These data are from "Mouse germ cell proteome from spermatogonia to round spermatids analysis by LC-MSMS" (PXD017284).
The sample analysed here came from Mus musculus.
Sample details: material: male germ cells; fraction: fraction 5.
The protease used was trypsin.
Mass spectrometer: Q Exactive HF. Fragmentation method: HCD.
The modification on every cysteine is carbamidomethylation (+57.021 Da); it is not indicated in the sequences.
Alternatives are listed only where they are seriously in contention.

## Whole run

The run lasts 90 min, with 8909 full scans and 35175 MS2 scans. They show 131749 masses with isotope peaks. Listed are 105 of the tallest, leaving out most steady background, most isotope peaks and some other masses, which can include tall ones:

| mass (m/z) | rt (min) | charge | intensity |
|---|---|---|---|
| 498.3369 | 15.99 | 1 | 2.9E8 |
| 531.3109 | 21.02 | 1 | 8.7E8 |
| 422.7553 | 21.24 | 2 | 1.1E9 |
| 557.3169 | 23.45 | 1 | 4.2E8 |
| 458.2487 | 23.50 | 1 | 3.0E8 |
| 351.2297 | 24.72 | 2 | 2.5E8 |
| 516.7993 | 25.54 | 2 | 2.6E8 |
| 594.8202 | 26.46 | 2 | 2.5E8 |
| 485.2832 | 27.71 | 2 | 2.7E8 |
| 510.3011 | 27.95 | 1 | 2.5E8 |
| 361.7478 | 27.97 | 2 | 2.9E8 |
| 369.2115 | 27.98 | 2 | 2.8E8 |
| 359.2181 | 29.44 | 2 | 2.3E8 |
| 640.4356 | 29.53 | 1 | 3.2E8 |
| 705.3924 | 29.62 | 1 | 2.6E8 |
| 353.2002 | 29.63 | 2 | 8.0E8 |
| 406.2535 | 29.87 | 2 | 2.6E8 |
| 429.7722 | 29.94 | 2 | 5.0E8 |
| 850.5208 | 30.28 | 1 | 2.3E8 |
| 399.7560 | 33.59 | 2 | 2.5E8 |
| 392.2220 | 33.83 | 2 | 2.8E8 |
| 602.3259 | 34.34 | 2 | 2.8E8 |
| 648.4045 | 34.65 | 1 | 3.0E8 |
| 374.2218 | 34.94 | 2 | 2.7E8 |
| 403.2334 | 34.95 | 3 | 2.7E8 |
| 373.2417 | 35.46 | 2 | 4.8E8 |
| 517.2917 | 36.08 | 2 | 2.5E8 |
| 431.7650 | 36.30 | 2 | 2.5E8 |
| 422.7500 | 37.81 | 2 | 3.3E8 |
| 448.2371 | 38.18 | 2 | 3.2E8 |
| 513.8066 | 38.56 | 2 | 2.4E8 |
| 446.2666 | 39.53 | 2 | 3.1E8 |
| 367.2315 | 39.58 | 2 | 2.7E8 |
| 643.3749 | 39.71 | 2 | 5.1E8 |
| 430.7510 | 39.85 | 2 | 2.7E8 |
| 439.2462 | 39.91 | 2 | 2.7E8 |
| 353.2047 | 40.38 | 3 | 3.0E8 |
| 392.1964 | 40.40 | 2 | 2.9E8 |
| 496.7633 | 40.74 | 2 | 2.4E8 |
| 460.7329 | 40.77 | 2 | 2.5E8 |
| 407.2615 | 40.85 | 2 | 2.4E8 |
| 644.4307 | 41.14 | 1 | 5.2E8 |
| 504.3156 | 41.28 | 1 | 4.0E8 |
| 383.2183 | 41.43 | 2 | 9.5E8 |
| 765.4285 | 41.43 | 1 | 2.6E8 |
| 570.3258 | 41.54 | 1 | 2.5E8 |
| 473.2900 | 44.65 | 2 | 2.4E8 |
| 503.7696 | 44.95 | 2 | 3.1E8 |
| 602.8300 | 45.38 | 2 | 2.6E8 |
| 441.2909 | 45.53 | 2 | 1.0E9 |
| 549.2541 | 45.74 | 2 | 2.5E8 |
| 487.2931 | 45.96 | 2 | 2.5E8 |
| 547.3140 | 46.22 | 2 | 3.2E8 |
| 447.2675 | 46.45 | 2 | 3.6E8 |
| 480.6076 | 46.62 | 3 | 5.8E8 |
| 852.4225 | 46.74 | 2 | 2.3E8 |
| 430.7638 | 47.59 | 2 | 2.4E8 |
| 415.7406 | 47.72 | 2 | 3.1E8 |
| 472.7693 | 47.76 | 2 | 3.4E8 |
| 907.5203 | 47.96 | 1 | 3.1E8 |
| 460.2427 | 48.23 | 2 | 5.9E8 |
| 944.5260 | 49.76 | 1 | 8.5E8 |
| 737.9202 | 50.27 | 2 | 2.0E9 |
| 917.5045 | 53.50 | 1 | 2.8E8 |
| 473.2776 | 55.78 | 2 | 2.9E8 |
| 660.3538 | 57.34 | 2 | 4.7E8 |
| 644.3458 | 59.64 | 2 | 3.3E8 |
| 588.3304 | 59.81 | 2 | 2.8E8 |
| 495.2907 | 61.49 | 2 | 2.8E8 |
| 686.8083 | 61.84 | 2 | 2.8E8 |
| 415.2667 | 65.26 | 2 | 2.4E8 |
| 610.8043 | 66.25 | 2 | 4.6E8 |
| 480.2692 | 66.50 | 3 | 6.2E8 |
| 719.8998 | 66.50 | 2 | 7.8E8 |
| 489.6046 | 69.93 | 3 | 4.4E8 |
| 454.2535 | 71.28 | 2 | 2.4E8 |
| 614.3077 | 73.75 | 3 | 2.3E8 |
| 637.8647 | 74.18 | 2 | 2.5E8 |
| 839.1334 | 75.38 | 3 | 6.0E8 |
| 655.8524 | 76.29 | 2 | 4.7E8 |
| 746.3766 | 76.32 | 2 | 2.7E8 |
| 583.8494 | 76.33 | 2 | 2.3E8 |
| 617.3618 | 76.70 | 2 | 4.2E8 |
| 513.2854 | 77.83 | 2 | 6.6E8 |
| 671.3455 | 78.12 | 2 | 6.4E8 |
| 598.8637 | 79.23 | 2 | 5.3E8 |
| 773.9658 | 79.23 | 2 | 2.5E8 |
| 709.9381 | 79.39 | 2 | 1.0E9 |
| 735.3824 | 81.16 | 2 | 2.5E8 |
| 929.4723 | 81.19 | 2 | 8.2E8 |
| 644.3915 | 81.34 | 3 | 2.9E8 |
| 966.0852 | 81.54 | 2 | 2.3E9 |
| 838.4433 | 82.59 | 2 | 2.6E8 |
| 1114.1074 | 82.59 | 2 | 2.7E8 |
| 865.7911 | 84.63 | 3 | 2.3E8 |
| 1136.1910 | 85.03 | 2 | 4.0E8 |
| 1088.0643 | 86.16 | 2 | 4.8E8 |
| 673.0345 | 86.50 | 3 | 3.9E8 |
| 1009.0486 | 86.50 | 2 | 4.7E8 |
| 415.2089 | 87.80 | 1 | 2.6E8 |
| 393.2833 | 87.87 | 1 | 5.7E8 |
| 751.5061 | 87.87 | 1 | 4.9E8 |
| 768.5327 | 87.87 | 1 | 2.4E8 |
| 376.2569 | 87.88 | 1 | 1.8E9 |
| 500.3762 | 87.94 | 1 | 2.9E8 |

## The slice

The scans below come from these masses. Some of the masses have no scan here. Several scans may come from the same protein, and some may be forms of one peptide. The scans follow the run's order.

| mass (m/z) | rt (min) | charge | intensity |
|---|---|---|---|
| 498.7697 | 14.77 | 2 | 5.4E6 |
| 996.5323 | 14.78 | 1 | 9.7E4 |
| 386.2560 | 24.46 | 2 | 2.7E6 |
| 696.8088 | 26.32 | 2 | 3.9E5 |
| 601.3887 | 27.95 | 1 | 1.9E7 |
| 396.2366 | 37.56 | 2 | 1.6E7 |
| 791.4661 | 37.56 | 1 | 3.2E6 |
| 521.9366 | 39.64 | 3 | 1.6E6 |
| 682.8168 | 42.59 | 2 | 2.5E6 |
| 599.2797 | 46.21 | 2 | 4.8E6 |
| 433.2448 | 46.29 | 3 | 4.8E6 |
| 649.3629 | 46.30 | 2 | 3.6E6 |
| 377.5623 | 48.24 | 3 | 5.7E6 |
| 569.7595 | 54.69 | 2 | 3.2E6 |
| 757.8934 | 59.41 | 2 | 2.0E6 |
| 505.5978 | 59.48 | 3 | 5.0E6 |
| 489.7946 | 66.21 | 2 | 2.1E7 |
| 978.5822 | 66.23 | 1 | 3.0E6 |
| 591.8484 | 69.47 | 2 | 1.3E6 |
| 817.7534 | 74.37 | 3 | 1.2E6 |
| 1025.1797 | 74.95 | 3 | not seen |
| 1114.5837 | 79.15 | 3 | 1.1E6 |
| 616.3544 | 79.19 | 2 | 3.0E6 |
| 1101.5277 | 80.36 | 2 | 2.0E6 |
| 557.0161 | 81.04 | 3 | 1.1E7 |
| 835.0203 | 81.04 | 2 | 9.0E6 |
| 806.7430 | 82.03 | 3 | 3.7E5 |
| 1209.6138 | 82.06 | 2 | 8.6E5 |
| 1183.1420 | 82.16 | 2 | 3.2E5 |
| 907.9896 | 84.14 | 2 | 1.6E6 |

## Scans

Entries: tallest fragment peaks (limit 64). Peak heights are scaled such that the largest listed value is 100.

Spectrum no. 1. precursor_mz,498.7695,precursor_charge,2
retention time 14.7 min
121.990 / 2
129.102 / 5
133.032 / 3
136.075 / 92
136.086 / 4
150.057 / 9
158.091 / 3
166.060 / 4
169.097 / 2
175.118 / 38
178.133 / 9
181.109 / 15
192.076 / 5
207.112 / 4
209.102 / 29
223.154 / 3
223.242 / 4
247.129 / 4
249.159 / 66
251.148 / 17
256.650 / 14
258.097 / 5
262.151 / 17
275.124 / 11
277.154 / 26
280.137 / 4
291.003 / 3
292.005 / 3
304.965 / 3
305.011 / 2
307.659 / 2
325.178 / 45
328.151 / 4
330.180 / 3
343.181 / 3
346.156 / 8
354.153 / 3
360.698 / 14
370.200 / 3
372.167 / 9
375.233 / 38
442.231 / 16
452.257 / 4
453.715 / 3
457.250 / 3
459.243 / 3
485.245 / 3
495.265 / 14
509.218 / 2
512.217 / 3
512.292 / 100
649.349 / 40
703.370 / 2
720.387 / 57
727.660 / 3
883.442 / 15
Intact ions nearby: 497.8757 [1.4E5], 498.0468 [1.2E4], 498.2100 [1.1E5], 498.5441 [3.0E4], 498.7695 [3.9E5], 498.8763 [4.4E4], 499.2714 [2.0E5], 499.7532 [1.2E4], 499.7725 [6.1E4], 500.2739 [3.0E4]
Peptide: LYAHHLSR
Est. probability: 99%
Peak annotations: 175.118 y1; 262.151 y2; 375.233 y3; 512.292 y4; 256.650 y4^2; 649.349 y5; 325.178 y5^2; 720.387 y6; 360.698 y6^2; 883.442 y7; 442.231 y7^2; 277.154 b2; 485.245 b4; 158.091 y1-NH3; 495.265 y4-NH3; 330.180 b3-H2O; 249.159 a2; 181.109 int(AH-CO); 209.102 int(AH); 223.154 int(HL-CO); 247.129 int(HH-CO); 251.148 int(HL); 275.124 int(HH); 372.167 int(YAH); 459.243 int(AHHL); 136.075 imm(Y)

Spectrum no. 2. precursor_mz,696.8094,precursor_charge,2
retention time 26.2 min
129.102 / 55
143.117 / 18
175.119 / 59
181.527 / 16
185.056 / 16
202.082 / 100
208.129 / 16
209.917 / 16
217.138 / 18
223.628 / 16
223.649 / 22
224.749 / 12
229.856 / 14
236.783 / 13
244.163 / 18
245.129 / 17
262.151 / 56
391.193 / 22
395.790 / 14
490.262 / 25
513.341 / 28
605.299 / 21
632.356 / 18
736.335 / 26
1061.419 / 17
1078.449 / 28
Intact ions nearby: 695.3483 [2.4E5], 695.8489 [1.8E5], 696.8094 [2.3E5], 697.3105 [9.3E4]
Peptide: SNLNNNMDVESR
Est. probability: 99%
Peak annotations: 175.119 y1; 262.151 y2; 391.193 y3; 490.262 y4; 736.335 y6; 1078.449 y9; 202.082 b2; 185.056 b2-NH3

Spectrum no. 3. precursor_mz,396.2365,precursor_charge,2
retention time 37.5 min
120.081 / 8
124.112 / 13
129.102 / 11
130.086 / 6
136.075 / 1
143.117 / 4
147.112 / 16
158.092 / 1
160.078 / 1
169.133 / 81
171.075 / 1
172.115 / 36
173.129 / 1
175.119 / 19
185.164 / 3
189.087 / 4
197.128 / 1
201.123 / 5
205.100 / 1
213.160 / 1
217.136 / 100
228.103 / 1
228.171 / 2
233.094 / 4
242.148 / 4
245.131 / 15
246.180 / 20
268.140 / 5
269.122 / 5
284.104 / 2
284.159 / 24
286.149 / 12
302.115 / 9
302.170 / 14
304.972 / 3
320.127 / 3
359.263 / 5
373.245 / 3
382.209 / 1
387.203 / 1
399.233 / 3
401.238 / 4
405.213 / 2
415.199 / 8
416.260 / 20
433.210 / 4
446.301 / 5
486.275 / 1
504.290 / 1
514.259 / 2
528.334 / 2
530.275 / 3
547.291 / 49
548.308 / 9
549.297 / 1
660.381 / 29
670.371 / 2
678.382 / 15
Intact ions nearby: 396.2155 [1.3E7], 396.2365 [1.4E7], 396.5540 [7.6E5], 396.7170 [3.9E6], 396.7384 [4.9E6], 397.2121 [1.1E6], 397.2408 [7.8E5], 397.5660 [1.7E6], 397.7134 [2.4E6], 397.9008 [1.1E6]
Peptide: LMTSLVK
Est. probability: 99%
Peak annotations: 147.112 y1; 246.180 y2; 359.263 y3; 678.382 y6; 245.131 b2; 433.210 b4; 129.102 y1-H2O; 130.086 y1-NH3; 228.171 y2-H2O; 415.199 b4-H2O; 217.136 a2; 405.213 a4; 284.159 int(TSL-H2O); 302.115 int(MTS-H2O); 302.170 int(TSL); 320.127 int(MTS); 401.238 int(TSLV)

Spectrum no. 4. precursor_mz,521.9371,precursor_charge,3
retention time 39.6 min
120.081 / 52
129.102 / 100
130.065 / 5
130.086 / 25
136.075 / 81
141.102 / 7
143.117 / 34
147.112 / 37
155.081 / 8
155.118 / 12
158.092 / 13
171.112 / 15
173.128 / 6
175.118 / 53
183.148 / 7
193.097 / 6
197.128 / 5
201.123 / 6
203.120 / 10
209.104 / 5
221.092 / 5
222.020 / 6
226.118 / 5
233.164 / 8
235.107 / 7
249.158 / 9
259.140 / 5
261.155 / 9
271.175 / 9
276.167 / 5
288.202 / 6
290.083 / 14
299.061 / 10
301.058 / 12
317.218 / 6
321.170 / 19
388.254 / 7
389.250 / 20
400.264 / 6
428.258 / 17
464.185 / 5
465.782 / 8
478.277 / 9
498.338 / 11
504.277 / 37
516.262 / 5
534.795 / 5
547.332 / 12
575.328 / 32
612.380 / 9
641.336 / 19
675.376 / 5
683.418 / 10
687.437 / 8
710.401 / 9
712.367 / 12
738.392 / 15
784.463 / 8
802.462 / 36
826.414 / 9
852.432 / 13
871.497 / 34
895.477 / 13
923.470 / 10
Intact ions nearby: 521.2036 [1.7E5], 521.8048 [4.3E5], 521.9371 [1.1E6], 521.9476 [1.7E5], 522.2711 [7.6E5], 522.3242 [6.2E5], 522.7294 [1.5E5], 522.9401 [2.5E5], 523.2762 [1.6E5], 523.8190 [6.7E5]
Peptide: RLSAFYNAHDLTR
Est. probability: 99%
Peak annotations: 175.118 y1; 276.167 y2; 389.250 y3; 504.277 y4; 641.336 y5; 321.170 y5^2; 712.367 y6; 826.414 y7; 428.258 b4; 575.328 b5; 738.392 b6; 852.432 b7; 923.470 b8; 158.092 y1-NH3; 259.140 y2-NH3; 400.264 a4; 547.332 a5; 895.477 a8; 516.262 parent-NH3^3; 173.128 int(LS-CO); 201.123 int(LS); 209.104 int(AH); 120.081 imm(F); 136.075 imm(Y)
Probably co-isolated: AVSTANPLLR/2 at m/z 521.30, with 171.112 b2; 288.202 y2; 498.338 y4; 612.380 y5; 683.418 y6; 784.463 y7; 871.497 y8

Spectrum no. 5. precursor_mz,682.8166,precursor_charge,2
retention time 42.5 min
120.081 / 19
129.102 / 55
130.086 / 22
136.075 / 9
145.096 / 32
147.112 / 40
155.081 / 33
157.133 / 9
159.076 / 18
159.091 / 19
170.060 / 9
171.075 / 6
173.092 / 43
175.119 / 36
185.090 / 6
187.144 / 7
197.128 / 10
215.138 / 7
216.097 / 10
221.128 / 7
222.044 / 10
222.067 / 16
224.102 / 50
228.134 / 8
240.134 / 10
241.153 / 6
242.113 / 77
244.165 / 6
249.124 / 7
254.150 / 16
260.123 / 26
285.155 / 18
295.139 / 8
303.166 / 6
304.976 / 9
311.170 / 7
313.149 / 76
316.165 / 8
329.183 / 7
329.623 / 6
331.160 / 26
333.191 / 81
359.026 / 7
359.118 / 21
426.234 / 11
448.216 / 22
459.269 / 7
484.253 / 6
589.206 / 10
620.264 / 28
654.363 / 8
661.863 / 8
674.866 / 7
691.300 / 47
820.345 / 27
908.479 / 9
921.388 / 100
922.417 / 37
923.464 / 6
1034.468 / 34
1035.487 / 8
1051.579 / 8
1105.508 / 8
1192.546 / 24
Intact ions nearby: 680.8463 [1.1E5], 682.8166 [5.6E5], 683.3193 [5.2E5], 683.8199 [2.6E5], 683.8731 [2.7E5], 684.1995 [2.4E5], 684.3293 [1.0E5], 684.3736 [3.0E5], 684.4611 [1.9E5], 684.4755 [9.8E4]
Peptide: ATSAITEAGDDWK
Est. probability: 99%
Peak annotations: 147.112 y1; 333.191 y2; 448.216 y3; 620.264 y5; 691.300 y6; 820.345 y7; 921.388 y8; 1034.468 y9; 1105.508 y10; 1192.546 y11; 173.092 b2; 260.123 b3; 331.160 b4; 129.102 y1-H2O; 130.086 y1-NH3; 316.165 y2-NH3; 155.081 b2-H2O; 242.113 b3-H2O; 313.149 b4-H2O; 426.234 b5-H2O; 145.096 a2; 303.166 a4; 159.076 int(SA); 187.144 int(IT-CO); 197.128 int(IT-H2O); 215.138 int(IT); 359.118 int(AGDD); 159.091 imm(W)

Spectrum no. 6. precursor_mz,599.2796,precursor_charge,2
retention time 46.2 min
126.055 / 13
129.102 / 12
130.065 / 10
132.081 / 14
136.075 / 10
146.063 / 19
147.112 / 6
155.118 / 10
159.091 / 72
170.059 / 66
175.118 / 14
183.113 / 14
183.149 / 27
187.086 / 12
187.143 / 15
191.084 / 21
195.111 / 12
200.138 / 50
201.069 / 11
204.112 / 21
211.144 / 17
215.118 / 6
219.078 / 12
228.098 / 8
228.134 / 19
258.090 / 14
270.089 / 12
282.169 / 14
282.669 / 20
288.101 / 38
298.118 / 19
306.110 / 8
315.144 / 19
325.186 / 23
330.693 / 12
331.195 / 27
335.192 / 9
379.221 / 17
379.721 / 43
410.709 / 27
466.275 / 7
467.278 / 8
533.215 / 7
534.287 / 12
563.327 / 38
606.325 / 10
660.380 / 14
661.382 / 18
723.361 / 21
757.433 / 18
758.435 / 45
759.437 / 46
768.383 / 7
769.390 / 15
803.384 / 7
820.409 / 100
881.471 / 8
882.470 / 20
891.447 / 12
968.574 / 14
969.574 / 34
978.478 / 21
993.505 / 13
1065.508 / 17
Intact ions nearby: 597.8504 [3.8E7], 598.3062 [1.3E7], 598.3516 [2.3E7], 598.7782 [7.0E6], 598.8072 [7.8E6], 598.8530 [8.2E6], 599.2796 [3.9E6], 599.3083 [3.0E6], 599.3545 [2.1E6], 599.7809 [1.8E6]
Peptide: MSSAPCFQIR with an M+1 precursor
Est. probability: 99%
Peak annotations: 175.118 y1; 563.327 y4; 723.361 y5; 820.409 y6; 410.709 y6^2; 891.447 y7; 978.478 y8; 1065.508 y9; 219.078 b2; 306.110 b3; 803.384 y6-NH3; 201.069 b2-H2O; 288.101 b3-H2O; 191.084 a2; 533.215 int(PCFQ)

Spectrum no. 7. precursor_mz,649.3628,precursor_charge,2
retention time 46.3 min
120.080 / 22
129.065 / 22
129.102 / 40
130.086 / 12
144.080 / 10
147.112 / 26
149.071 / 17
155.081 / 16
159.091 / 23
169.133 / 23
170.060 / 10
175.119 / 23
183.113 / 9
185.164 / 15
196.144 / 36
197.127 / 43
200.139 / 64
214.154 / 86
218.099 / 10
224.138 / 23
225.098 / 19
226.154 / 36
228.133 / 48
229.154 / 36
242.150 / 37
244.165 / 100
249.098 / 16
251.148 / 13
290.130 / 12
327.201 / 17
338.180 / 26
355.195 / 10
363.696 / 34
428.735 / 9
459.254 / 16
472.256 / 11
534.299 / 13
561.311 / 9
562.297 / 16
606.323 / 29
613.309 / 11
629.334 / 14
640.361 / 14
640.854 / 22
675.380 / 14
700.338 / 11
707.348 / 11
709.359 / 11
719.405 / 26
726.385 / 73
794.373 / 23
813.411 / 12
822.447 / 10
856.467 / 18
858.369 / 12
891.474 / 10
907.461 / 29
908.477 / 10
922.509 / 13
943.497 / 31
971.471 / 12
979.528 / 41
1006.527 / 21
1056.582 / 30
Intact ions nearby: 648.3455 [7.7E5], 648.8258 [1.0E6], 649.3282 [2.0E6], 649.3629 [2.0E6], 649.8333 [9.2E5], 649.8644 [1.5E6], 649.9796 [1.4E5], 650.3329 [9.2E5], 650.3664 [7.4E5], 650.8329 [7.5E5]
Peptide: QIISHLFSQPK
Est. probability: 99%
Peak annotations: 147.112 y1; 244.165 y2; 459.254 y4; 606.323 y5; 719.405 y6; 856.467 y7; 428.735 y7^2; 943.497 y8; 472.256 y8^2; 1056.582 y9; 242.150 b2; 129.102 y1-H2O; 130.086 y1-NH3; 226.154 y2-H2O; 355.195 y3-NH3; 224.138 b2-H2O; 561.311 b5-H2O; 562.297 b5-NH3; 675.380 b6-NH3; 822.447 b7-NH3; 214.154 a2; 640.361 parent-H2O^2; 640.854 parent-NH3^2; 338.180 int(ISH); 120.080 imm(F)

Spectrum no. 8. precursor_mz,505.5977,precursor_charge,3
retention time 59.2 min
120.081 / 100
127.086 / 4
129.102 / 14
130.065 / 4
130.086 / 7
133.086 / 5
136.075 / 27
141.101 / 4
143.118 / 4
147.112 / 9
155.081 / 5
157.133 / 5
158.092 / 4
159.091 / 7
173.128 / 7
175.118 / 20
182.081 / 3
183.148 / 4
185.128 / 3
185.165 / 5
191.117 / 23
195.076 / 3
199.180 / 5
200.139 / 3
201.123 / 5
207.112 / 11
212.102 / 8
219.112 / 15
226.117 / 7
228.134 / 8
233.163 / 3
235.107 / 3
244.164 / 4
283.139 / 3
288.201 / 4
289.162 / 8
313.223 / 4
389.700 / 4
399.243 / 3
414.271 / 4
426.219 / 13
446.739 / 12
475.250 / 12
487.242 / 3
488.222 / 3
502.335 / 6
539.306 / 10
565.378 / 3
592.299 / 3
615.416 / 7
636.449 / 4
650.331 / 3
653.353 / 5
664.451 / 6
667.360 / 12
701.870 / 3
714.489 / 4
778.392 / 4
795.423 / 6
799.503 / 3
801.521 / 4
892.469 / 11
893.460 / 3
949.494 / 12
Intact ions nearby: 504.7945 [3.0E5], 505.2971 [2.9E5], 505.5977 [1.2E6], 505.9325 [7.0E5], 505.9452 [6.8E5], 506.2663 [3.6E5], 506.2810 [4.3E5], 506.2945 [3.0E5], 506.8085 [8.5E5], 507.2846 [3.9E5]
Peptide: FALSFGPQQLHNR
Est. probability: 99%
Peak annotations: 175.118 y1; 289.162 y2; 426.219 y3; 539.306 y4; 667.360 y5; 795.423 y6; 892.469 y7; 446.739 y7^2; 949.494 y8; 475.250 y8^2; 592.299 y10^2; 219.112 b2; 158.092 y1-NH3; 650.331 y5-NH3; 778.392 y6-NH3; 389.700 y6-NH3^2; 191.117 a2; 127.086 int(GP-CO); 155.081 int(GP); 157.133 int(AL-CO); 173.128 int(LS-CO); 185.128 int(AL); 201.123 int(LS); 207.112 int(SF-CO); 226.117 int(PQ); 235.107 int(SF); 283.139 int(GPQ); 120.081 imm(F)

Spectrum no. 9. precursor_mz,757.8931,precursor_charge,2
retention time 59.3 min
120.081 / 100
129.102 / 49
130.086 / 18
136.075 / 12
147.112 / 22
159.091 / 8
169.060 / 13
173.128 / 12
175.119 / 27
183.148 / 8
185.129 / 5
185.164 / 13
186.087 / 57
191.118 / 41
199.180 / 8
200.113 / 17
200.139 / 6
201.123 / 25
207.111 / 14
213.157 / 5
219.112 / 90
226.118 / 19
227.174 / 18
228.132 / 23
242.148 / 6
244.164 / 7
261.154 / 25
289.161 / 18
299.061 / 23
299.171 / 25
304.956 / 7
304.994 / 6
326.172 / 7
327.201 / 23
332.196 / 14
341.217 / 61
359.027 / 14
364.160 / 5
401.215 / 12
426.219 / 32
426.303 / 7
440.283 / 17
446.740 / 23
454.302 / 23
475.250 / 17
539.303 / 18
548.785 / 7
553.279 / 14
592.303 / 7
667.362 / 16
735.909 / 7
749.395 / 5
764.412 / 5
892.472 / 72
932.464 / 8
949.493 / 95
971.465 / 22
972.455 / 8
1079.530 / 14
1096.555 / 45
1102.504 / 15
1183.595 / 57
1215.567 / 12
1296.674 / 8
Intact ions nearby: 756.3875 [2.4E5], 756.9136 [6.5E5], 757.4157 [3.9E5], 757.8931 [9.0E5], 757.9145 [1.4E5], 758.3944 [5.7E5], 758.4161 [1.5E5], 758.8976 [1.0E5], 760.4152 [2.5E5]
The same neutral mass as scan 8, in a different charge state and at about the same time. Recurring here: that scan's y3, y4, y5, y7, y7^2, y8, y8^2 and y10^2.
Peptide: FALSFGPQQLHNR
Est. probability: 99%
Peak annotations: 175.119 y1; 289.161 y2; 426.219 y3; 539.303 y4; 667.362 y5; 892.472 y7; 446.740 y7^2; 949.493 y8; 475.250 y8^2; 1096.555 y9; 548.785 y9^2; 1183.595 y10; 592.303 y10^2; 1296.674 y11; 219.112 b2; 332.196 b3; 932.464 y8-NH3; 1079.530 y9-NH3; 401.215 b4-H2O; 191.118 a2; 173.128 int(LS-CO); 185.129 int(AL); 201.123 int(LS); 226.118 int(PQ); 242.148 int(QL); 120.081 imm(F)

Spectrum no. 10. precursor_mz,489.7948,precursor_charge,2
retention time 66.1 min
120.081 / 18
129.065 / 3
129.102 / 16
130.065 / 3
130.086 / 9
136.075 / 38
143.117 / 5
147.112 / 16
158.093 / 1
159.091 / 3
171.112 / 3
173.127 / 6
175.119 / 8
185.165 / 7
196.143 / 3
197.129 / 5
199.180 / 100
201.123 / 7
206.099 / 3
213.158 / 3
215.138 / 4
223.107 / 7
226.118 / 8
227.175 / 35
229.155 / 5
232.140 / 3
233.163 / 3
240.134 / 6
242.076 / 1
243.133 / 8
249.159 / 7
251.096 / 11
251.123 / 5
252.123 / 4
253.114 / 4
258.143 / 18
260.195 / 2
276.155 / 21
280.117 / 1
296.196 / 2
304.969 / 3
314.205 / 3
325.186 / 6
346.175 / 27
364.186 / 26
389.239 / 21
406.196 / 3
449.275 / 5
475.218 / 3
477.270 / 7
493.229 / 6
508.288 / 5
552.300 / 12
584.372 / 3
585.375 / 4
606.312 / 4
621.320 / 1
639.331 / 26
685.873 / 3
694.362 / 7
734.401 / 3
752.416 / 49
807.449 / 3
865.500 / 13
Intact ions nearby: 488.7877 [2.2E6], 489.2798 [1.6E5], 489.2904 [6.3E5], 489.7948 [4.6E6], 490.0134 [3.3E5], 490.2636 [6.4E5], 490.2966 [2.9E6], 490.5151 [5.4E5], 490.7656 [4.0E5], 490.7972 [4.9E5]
Peptide: LLLSYLEK
Est. probability: 99%
Peak annotations: 147.112 y1; 276.155 y2; 389.239 y3; 552.300 y4; 639.331 y5; 752.416 y6; 865.500 y7; 227.175 b2; 129.102 y1-H2O; 130.086 y1-NH3; 258.143 y2-H2O; 621.320 y5-H2O; 734.401 y6-H2O; 199.180 a2; 173.127 int(LS-CO); 201.123 int(LS); 215.138 int(LE-CO); 243.133 int(LE); 296.196 int(LLS-H2O); 314.205 int(LLS); 346.175 int(LSY-H2O); 364.186 int(LSY); 406.196 int(YLE); 477.270 int(LLSY); 493.229 int(SYLE); 136.075 imm(Y)

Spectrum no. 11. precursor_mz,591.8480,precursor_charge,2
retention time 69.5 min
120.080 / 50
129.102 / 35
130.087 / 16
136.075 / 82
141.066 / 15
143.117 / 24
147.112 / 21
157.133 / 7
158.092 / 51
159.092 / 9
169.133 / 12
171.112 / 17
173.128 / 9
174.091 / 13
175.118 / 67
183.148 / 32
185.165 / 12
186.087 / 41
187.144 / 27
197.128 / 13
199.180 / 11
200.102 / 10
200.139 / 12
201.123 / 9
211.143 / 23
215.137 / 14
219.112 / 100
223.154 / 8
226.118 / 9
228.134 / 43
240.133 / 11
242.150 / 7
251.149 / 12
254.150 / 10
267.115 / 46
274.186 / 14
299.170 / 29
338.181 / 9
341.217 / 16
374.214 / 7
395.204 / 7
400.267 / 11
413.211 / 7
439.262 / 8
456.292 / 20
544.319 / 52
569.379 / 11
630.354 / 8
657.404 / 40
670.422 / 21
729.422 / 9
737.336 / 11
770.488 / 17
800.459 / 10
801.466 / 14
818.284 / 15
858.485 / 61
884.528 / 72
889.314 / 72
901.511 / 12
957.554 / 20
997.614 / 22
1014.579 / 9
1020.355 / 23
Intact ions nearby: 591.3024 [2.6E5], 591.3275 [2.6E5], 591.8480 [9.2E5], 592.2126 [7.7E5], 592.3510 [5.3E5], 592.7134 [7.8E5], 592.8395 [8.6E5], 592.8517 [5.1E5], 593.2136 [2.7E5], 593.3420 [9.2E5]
Peptide: NAINLLGLAQR
Est. probability: 99%
Peak annotations: 175.118 y1; 374.214 y3; 544.319 y5; 657.404 y6; 770.488 y7; 884.528 y8; 997.614 y9; 186.087 b2; 299.170 b3; 413.211 b4; 395.204 b4-H2O; 158.092 a2; 242.150 int(GLA); 341.217 int(INL)

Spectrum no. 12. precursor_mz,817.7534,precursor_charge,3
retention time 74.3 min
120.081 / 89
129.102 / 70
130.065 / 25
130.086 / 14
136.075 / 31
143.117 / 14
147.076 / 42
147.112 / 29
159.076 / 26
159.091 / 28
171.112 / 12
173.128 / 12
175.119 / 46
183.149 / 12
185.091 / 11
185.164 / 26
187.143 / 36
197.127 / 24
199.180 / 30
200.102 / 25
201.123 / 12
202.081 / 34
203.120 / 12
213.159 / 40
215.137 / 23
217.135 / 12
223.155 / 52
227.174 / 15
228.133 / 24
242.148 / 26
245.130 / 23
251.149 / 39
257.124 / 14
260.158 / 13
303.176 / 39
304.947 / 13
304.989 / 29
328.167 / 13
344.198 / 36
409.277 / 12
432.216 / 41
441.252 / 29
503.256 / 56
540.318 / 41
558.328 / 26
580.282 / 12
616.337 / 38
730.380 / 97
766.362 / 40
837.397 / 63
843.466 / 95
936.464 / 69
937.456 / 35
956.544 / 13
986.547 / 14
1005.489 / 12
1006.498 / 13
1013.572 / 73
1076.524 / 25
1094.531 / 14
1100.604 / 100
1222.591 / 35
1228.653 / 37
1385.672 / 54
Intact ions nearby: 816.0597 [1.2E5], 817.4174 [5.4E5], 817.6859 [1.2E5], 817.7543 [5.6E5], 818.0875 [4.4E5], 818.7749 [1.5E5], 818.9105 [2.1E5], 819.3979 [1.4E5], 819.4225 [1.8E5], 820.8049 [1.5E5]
Peptide: SNIQHWAVSAQQSGLLNLAEAGR with an M+1 precursor
Est. probability: 99%
Peak annotations: 175.119 y1; 303.176 y3; 432.216 y4; 503.256 y5; 616.337 y6; 730.380 y7; 843.466 y8; 956.544 y9; 1013.572 y10; 1100.604 y11; 1228.653 y12; 202.081 b2; 580.282 b5; 766.362 b6; 837.397 b7; 936.464 b8; 1094.531 b10; 1222.591 b11; 1005.489 b9-H2O; 1076.524 b10-H2O; 143.117 int(AV-CO); 159.076 int(SA); 171.112 int(AV); 199.180 int(LL-CO); 200.102 int(AQ); 227.174 int(LL); 228.133 int(NI); 242.148 int(IQ); 257.124 int(QQ); 159.091 imm(W); 1006.498 b9-H2O+i

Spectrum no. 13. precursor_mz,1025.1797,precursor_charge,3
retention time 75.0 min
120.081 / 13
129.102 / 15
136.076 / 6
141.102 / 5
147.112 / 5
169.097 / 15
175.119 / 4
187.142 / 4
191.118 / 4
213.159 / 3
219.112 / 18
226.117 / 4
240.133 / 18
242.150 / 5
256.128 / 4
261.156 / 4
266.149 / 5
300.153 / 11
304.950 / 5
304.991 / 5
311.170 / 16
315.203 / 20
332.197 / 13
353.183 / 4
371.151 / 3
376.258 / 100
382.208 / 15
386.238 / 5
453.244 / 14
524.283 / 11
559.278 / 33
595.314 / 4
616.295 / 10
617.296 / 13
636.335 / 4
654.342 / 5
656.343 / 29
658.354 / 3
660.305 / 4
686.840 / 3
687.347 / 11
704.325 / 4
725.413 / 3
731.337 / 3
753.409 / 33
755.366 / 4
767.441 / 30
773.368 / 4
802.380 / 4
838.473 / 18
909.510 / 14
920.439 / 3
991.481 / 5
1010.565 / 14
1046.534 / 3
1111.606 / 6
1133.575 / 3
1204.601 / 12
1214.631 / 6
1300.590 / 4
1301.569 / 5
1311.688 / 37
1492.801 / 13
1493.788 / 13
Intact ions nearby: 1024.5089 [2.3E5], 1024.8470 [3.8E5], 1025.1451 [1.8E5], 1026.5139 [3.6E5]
Peptide: GPSEFVSSPAGNTSVMLVPPASSTLVPNSNK with an M+2 precursor
Est. probability: 90%
Peak annotations: 147.112 y1; 261.156 y2; 559.278 y5; 658.354 y6; 1046.534 y10; 1214.631 y12; 1311.688 y13; 656.343 y13^2; 371.151 b4; 617.296 b6; 704.325 b7; 129.102 y1-H2O; 753.409 y15-H2O^2; 1300.590 b14-H2O; 1301.569 b14-NH3; 226.117 int(PAG); 256.128 int(SPA); 266.149 int(PPA); 311.170 int(VPN); 353.183 int(PPAS); 120.081 imm(F)

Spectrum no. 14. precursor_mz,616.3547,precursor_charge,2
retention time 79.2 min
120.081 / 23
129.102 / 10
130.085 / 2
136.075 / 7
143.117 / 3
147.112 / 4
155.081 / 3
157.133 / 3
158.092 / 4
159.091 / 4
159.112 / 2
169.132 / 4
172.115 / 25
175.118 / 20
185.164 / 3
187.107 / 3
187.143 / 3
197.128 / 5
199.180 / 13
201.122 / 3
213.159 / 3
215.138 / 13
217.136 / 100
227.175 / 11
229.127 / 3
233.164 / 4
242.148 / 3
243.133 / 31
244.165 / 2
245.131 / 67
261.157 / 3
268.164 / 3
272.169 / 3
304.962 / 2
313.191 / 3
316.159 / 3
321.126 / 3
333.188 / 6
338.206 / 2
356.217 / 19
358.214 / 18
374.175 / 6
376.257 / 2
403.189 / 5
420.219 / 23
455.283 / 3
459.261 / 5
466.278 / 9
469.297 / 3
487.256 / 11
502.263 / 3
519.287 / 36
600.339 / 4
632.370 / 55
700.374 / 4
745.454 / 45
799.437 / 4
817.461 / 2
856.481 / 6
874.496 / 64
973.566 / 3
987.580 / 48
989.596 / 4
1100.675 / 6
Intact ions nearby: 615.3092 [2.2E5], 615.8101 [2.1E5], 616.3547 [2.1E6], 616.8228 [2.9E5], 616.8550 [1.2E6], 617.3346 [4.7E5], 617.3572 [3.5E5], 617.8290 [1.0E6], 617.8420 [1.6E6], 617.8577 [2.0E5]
Peptide: MLIEILVSSAR
Est. probability: 99%
Peak annotations: 175.118 y1; 333.188 y3; 420.219 y4; 519.287 y5; 632.370 y6; 745.454 y7; 874.496 y8; 987.580 y9; 245.131 b2; 358.214 b3; 487.256 b4; 600.339 b5; 158.092 y1-NH3; 229.127 y2-NH3; 316.159 y3-NH3; 403.189 y4-NH3; 502.263 y5-NH3; 856.481 y8-H2O; 217.136 a2; 459.261 a4; 159.112 int(VS-CO); 185.164 int(LV-CO); 187.107 int(VS); 199.180 int(LI-CO); 213.159 int(LV); 215.138 int(IE-CO); 227.175 int(LI); 243.133 int(IE); 338.206 int(LIE-H2O); 356.217 int(LIE); 455.283 int(EILV); 469.297 int(LIEI)

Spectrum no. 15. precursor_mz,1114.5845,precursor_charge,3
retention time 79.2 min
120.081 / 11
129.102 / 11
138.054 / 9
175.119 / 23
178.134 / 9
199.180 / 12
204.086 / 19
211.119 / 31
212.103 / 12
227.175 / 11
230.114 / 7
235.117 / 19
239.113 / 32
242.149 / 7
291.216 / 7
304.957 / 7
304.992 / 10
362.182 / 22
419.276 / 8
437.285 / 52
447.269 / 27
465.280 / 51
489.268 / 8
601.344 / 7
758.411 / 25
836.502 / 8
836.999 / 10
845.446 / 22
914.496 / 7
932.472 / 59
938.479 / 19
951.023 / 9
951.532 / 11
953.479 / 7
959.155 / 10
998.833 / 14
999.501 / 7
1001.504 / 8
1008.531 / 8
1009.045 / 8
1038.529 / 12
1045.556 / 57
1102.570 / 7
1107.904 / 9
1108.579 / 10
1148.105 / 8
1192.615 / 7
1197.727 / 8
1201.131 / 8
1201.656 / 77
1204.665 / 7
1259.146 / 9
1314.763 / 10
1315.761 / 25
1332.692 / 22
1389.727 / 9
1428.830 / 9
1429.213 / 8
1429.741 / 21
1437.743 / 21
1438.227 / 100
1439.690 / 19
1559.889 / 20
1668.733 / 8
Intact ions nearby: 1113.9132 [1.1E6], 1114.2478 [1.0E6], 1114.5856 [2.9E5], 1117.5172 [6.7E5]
Peptide: IGAHSHIRGLGLDDALEPRQASQGM(+15.99)VGQLAAR with an M+1 precursor
Est. probability: 30%
Peak annotations: 175.119 y1; 1332.692 y13; 914.496 y17^2; 1438.227 y27^2; 242.149 b3; 1148.105 b22^2; 1429.741 y27-NH3^2; 1108.579 parent-NH3^3

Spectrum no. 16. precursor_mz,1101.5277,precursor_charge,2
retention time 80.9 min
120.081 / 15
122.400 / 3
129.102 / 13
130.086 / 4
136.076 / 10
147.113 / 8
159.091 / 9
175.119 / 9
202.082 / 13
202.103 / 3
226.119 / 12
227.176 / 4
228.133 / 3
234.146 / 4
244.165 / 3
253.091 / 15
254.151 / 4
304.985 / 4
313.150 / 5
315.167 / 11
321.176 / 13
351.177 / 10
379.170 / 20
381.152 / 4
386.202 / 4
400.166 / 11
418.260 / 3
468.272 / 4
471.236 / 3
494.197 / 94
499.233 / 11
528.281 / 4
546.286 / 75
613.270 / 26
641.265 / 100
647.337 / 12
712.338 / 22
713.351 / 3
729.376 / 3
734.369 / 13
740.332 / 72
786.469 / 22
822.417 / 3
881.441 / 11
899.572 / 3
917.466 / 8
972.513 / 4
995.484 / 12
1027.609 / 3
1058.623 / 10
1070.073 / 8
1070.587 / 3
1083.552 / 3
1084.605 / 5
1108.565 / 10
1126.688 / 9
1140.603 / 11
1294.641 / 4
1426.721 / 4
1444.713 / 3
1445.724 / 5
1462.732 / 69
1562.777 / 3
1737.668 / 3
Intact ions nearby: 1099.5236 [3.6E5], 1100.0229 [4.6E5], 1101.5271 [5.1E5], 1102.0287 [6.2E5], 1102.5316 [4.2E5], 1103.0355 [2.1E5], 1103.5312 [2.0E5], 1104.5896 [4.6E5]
Peptide: (+42.01)-AQHDFVPAWLNFSTPQSSK
Est. probability: 99%
Peak annotations: 147.113 y1; 234.146 y2; 321.176 y3; 546.286 y5; 647.337 y6; 734.369 y7; 881.441 y8; 995.484 y9; 1108.565 y10; 1294.641 y11; 1462.732 y13; 379.170 b3; 494.197 b4; 641.265 b5; 740.332 b6; 129.102 y1-H2O; 130.086 y1-NH3; 528.281 y5-H2O; 1444.713 y13-H2O; 1445.724 y13-NH3; 351.177 a3; 613.270 a5; 712.338 a6; 226.119 int(PQ); 228.133 int(LN); 253.091 int(HD); 313.150 int(PQS); 381.152 int(QHD); 499.233 int(HDFV); 729.376 int(PAWLNF); 120.081 imm(F); 159.091 imm(W)

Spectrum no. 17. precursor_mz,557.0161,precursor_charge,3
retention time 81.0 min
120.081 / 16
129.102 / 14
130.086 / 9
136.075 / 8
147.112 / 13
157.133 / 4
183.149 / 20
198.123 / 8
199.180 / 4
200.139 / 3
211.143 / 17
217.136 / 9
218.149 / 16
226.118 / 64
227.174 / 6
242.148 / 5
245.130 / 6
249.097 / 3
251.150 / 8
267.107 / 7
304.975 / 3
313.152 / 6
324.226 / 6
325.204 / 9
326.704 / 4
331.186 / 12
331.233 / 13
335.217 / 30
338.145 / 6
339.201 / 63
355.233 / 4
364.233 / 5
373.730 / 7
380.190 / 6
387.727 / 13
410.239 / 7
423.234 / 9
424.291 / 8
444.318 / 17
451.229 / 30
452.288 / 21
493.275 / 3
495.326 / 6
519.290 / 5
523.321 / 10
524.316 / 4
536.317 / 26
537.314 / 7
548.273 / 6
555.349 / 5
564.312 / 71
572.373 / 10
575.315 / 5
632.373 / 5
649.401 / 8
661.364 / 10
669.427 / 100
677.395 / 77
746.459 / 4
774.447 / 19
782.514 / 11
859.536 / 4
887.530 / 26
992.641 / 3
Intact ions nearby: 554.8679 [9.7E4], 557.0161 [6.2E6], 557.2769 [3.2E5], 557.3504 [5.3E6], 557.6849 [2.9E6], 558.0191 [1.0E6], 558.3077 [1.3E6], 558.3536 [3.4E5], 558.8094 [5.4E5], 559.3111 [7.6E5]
Peptide: LAEHLIPLLPQLLAK
Est. probability: 99%
Peak annotations: 147.112 y1; 218.149 y2; 331.233 y3; 444.318 y4; 572.373 y5; 669.427 y6; 335.217 y6^2; 782.514 y7; 992.641 y9; 451.229 b4; 226.118 b4^2; 564.312 b5; 677.395 b6; 339.201 b6^2; 774.447 b7; 387.727 b7^2; 887.530 b8; 129.102 y1-H2O; 130.086 y1-NH3; 200.139 y2-H2O; 555.349 y5-NH3; 326.704 y6-NH3^2; 157.133 a2; 423.234 a4; 536.317 a5; 649.401 a6; 859.536 a8; 183.149 int(IP-CO); 199.180 int(LI-CO); 211.143 int(IP); 227.174 int(LI); 242.148 int(QL); 249.097 int(EH-H2O); 251.150 int(HL); 267.107 int(EH); 324.226 int(LIP); 338.145 int(AEH); 355.233 int(QLL); 364.233 int(HLI); 380.190 int(EHL); 452.288 int(LLPQ); 493.275 int(EHLI); 523.321 int(PQLLA)

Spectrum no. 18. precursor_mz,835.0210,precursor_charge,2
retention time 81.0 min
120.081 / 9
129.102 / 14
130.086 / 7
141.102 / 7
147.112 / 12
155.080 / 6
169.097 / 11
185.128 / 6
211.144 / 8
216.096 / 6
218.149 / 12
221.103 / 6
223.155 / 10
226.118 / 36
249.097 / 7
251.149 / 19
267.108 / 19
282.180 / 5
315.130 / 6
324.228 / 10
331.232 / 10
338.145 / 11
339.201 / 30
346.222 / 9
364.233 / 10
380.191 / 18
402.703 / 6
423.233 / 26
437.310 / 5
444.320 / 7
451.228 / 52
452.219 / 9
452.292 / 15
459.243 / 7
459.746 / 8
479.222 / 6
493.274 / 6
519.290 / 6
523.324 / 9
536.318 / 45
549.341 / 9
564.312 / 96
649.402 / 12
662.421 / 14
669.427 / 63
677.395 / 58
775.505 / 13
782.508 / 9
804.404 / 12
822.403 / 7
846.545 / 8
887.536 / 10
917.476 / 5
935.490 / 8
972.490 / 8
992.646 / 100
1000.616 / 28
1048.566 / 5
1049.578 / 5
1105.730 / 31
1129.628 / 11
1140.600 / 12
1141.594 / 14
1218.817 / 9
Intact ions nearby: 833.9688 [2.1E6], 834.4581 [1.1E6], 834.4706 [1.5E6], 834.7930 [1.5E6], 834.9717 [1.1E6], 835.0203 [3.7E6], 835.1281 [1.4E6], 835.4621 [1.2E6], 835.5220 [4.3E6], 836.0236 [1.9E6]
Same neutral mass as scan 17, at another charge and at about the same time. Recurring here: scan 17's b8, y1, y2, y3, y4, y6, y7 and y9.
Peptide: LAEHLIPLLPQLLAK
Est. probability: 99%
Peak annotations: 147.112 y1; 218.149 y2; 331.232 y3; 444.320 y4; 669.427 y6; 782.508 y7; 992.646 y9; 1105.730 y10; 1218.817 y11; 185.128 b2; 451.228 b4; 564.312 b5; 677.395 b6; 887.536 b8; 1000.616 b9; 549.341 b10^2; 129.102 y1-H2O; 130.086 y1-NH3; 423.233 a4; 536.318 a5; 649.402 a6; 211.144 int(IP); 223.155 int(HL-CO); 226.118 int(PQ); 249.097 int(EH-H2O); 251.149 int(HL); 267.108 int(EH); 324.228 int(LIP); 338.145 int(AEH); 339.201 int(LPQ); 364.233 int(HLI); 380.191 int(EHL); 437.310 int(LIPL); 493.274 int(EHLI); 523.324 int(PQLLA); 662.421 int(PLLPQL)

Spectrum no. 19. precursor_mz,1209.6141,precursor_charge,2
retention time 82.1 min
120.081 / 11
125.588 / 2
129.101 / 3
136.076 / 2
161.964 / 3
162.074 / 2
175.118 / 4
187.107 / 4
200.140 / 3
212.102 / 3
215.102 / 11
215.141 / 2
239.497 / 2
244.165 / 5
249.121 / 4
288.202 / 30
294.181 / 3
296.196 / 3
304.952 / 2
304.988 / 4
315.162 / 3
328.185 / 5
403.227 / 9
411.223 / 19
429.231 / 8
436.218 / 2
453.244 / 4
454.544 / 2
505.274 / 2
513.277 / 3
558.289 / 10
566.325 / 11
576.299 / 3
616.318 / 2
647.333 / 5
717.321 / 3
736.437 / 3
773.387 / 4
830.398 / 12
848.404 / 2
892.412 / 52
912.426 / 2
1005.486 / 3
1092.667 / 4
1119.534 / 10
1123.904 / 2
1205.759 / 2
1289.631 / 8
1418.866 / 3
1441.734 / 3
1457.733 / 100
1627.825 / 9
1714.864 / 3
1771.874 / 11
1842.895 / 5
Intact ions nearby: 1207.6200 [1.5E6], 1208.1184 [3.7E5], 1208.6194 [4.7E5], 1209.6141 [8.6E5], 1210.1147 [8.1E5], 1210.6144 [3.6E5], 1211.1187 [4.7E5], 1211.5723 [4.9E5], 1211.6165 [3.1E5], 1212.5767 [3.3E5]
Peptide: DVLTFAGSGIPAGINIPNYDDLR
Est. probability: 99%
Peak annotations: 175.118 y1; 288.202 y2; 403.227 y3; 892.412 y7; 1005.486 y8; 1119.534 y9; 1289.631 y11; 1457.733 y13; 1627.825 y15; 1714.864 y16; 1771.874 y17; 1842.895 y18; 215.102 b2; 328.185 b3; 429.231 b4; 576.299 b5; 647.333 b6; 848.404 b9; 411.223 b4-H2O; 558.289 b5-H2O; 773.387 b8-H2O; 830.398 b9-H2O; 187.107 a2; 212.102 int(PN); 249.121 int(TF); 315.162 int(GSGI); 453.244 int(PAGIN); 566.325 int(PAGINI); 120.081 imm(F); 136.076 imm(Y)

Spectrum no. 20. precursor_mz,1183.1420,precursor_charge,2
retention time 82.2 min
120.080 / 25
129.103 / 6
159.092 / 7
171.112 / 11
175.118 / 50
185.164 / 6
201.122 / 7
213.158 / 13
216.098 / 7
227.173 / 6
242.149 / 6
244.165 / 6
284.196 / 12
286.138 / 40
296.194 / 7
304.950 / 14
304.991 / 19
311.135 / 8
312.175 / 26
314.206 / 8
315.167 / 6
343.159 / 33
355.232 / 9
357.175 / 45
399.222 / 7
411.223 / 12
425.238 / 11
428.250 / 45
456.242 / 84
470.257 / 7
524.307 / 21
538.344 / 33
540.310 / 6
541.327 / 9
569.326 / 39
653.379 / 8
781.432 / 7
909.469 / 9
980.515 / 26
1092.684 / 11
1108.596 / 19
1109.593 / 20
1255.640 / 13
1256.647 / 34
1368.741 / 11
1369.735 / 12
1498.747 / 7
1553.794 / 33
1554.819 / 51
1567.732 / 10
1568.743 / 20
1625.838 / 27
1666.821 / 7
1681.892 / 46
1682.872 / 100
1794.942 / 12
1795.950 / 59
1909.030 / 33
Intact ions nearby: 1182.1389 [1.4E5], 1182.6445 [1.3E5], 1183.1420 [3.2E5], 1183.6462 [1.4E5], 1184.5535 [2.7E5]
Peptide: LGDAVILGAGQLFQAQQDLLHR with an M+2 precursor
Est. probability: 55%
Competing matches: LGDAVILGAGQ(+0.98)LFQAQQDLLHR with an M+1 precursor - 40%
Peak annotations for the first candidate: 175.118 y1; 312.175 y2; 538.344 y4; 653.379 y5; 781.432 y6; 980.515 y8; 1108.596 y9; 1255.640 y10; 1368.741 y11; 1553.794 y13; 1681.892 y15; 1794.942 y16; 171.112 b2; 286.138 b3; 357.175 b4; 456.242 b5; 569.326 b6; 428.250 a5; 185.164 int(VI-CO); 213.158 int(VI); 227.173 int(IL); 242.149 int(QL); 284.196 int(AVI); 343.159 int(GDAV); 355.232 int(ILGA); 399.222 int(DAVI); 470.257 int(QDLL); 120.080 imm(F); 1109.593 y9+i; 1256.647 y10+i; 1369.735 y11+i; 1795.950 y16+i

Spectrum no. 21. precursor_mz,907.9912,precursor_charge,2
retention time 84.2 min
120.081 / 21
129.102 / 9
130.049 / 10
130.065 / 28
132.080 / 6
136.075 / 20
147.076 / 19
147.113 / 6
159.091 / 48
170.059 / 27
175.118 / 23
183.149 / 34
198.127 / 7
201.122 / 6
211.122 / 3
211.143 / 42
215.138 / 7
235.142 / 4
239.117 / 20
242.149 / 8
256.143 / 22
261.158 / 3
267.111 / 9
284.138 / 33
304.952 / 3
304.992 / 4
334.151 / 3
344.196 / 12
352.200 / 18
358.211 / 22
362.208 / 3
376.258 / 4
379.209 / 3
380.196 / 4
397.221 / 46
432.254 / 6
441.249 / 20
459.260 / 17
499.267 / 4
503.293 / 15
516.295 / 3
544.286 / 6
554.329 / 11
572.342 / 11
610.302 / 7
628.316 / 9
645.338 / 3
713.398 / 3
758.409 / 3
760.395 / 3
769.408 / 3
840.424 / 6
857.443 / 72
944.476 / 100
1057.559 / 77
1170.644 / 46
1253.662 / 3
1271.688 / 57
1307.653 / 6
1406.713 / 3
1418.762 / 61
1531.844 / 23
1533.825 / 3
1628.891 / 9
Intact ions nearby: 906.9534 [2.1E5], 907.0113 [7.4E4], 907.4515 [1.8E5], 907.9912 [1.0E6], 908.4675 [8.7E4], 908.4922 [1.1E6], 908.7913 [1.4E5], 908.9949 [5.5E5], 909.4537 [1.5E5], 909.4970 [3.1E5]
Peptide: WPIFTLLSPQEAGSIR
Est. probability: 99%
Peak annotations: 175.118 y1; 432.254 y4; 503.293 y5; 760.395 y7; 857.443 y8; 944.476 y9; 1057.559 y10; 1170.644 y11; 1271.688 y12; 1418.762 y13; 1531.844 y14; 1628.891 y15; 284.138 b2; 397.221 b3; 544.286 b4; 645.338 b5; 358.211 y3-NH3; 840.424 y8-NH3; 379.209 b3-H2O; 256.143 a2; 516.295 a4; 183.149 int(PI-CO); 201.122 int(LS); 211.143 int(PI); 215.138 int(TL); 261.158 int(IF); 344.196 int(IFT-H2O); 362.208 int(IFT); 459.260 int(PIFT); 572.342 int(PIFTL); 120.081 imm(F); 159.091 imm(W)

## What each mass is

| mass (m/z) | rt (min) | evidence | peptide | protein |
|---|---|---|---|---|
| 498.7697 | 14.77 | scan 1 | LYAHHLSR | Dpp3 |
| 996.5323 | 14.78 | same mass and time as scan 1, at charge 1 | LYAHHLSR | Dpp3 |
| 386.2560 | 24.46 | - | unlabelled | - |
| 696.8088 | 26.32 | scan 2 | SNLNNNMDVESR | Sec16a |
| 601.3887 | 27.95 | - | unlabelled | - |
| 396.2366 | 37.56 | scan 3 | LMTSLVK | Stag3 |
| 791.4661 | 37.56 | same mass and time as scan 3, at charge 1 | LMTSLVK | Stag3 |
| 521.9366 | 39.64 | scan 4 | RLSAFYNAHDLTR | Stag3 |
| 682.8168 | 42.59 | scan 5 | ATSAITEAGDDWK | Nup160 |
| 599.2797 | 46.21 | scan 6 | MSSAPCFQIR with an M+1 precursor | Stag3 |
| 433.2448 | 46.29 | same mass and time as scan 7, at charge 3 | QIISHLFSQPK | Nup160 |
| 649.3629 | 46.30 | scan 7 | QIISHLFSQPK | Nup160 |
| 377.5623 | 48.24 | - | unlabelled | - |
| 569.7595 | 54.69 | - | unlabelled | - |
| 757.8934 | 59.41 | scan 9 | FALSFGPQQLHNR | Stag3 |
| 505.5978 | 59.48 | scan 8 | FALSFGPQQLHNR | Stag3 |
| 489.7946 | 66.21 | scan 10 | LLLSYLEK | Stag3 |
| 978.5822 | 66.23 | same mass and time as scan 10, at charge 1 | LLLSYLEK | Stag3 |
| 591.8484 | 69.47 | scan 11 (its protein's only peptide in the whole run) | NAINLLGLAQR | Predicted gene, 61616 (A0ABA7IXC9) (rests on one peptide) |
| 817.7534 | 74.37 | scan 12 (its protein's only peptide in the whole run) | SNIQHWAVSAQQSGLLNLAEAGR with an M+1 precursor | Predicted gene, 61616 (A0ABA7IXC9) (rests on one peptide) |
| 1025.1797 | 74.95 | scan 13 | GPSEFVSSPAGNTSVMLVPPASSTLVPNSNK with an M+2 precursor | Sec16a |
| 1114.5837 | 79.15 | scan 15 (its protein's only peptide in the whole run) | IGAHSHIRGLGLDDALEPRQASQGM(+15.99)VGQLAAR with an M+1 precursor (only a guess) | Ruvbl2, if the peptide is right (rests on one peptide) |
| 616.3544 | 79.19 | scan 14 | MLIEILVSSAR | Stag3 |
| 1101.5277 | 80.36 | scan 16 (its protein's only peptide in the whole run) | (+42.01)-AQHDFVPAWLNFSTPQSSK | Gpbp1l1 (rests on one peptide) |
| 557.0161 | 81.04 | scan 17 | LAEHLIPLLPQLLAK | Stag3 |
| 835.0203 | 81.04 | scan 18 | LAEHLIPLLPQLLAK | Stag3 |
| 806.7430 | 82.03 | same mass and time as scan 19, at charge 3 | DVLTFAGSGIPAGINIPNYDDLR | Dpp3 |
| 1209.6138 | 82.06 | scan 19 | DVLTFAGSGIPAGINIPNYDDLR | Dpp3 |
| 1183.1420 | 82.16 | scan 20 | LGDAVILGAGQLFQAQQDLLHR with an M+2 precursor (uncertain) | Nup160 |
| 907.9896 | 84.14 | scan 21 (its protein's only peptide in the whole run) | WPIFTLLSPQEAGSIR | Rcbtb1 (rests on one peptide) |

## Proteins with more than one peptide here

- Scans 1 and 19: 2 peptides of Dipeptidyl peptidase 3 (Dpp3, Q99KK7). These scans cover residues 32-39 and 377-399 of its 738 residues.
- Scans 2 and 13: 2 peptides of Protein transport protein Sec16A (Sec16a, E9QAT4). These scans cover residues 968-998 and 1725-1736 of its 2357 residues.
- Scans 3, 4, 6, 8, 9, 10, 14, 17 and 18: 7 peptides of Cohesin subunit SA-3 (Stag3, O70576). These scans cover residues 257-263, 548-558, 591-605, 720-732, 978-990, 1040-1047 and 1167-1176 of its 1240 residues.
- Scans 5, 7 and 20: 3 peptides of Nuclear pore complex protein Nup160 (Nup160, Q9Z0W3). These scans cover residues 710-731, 800-810 and 949-961 of its 1402 residues.
- Scans 11 and 12: 2 peptides of Predicted gene, 61616 (Gm61616, A0ABA7IXC9). These scans cover residues 571-581 and 856-878 of its 965 residues.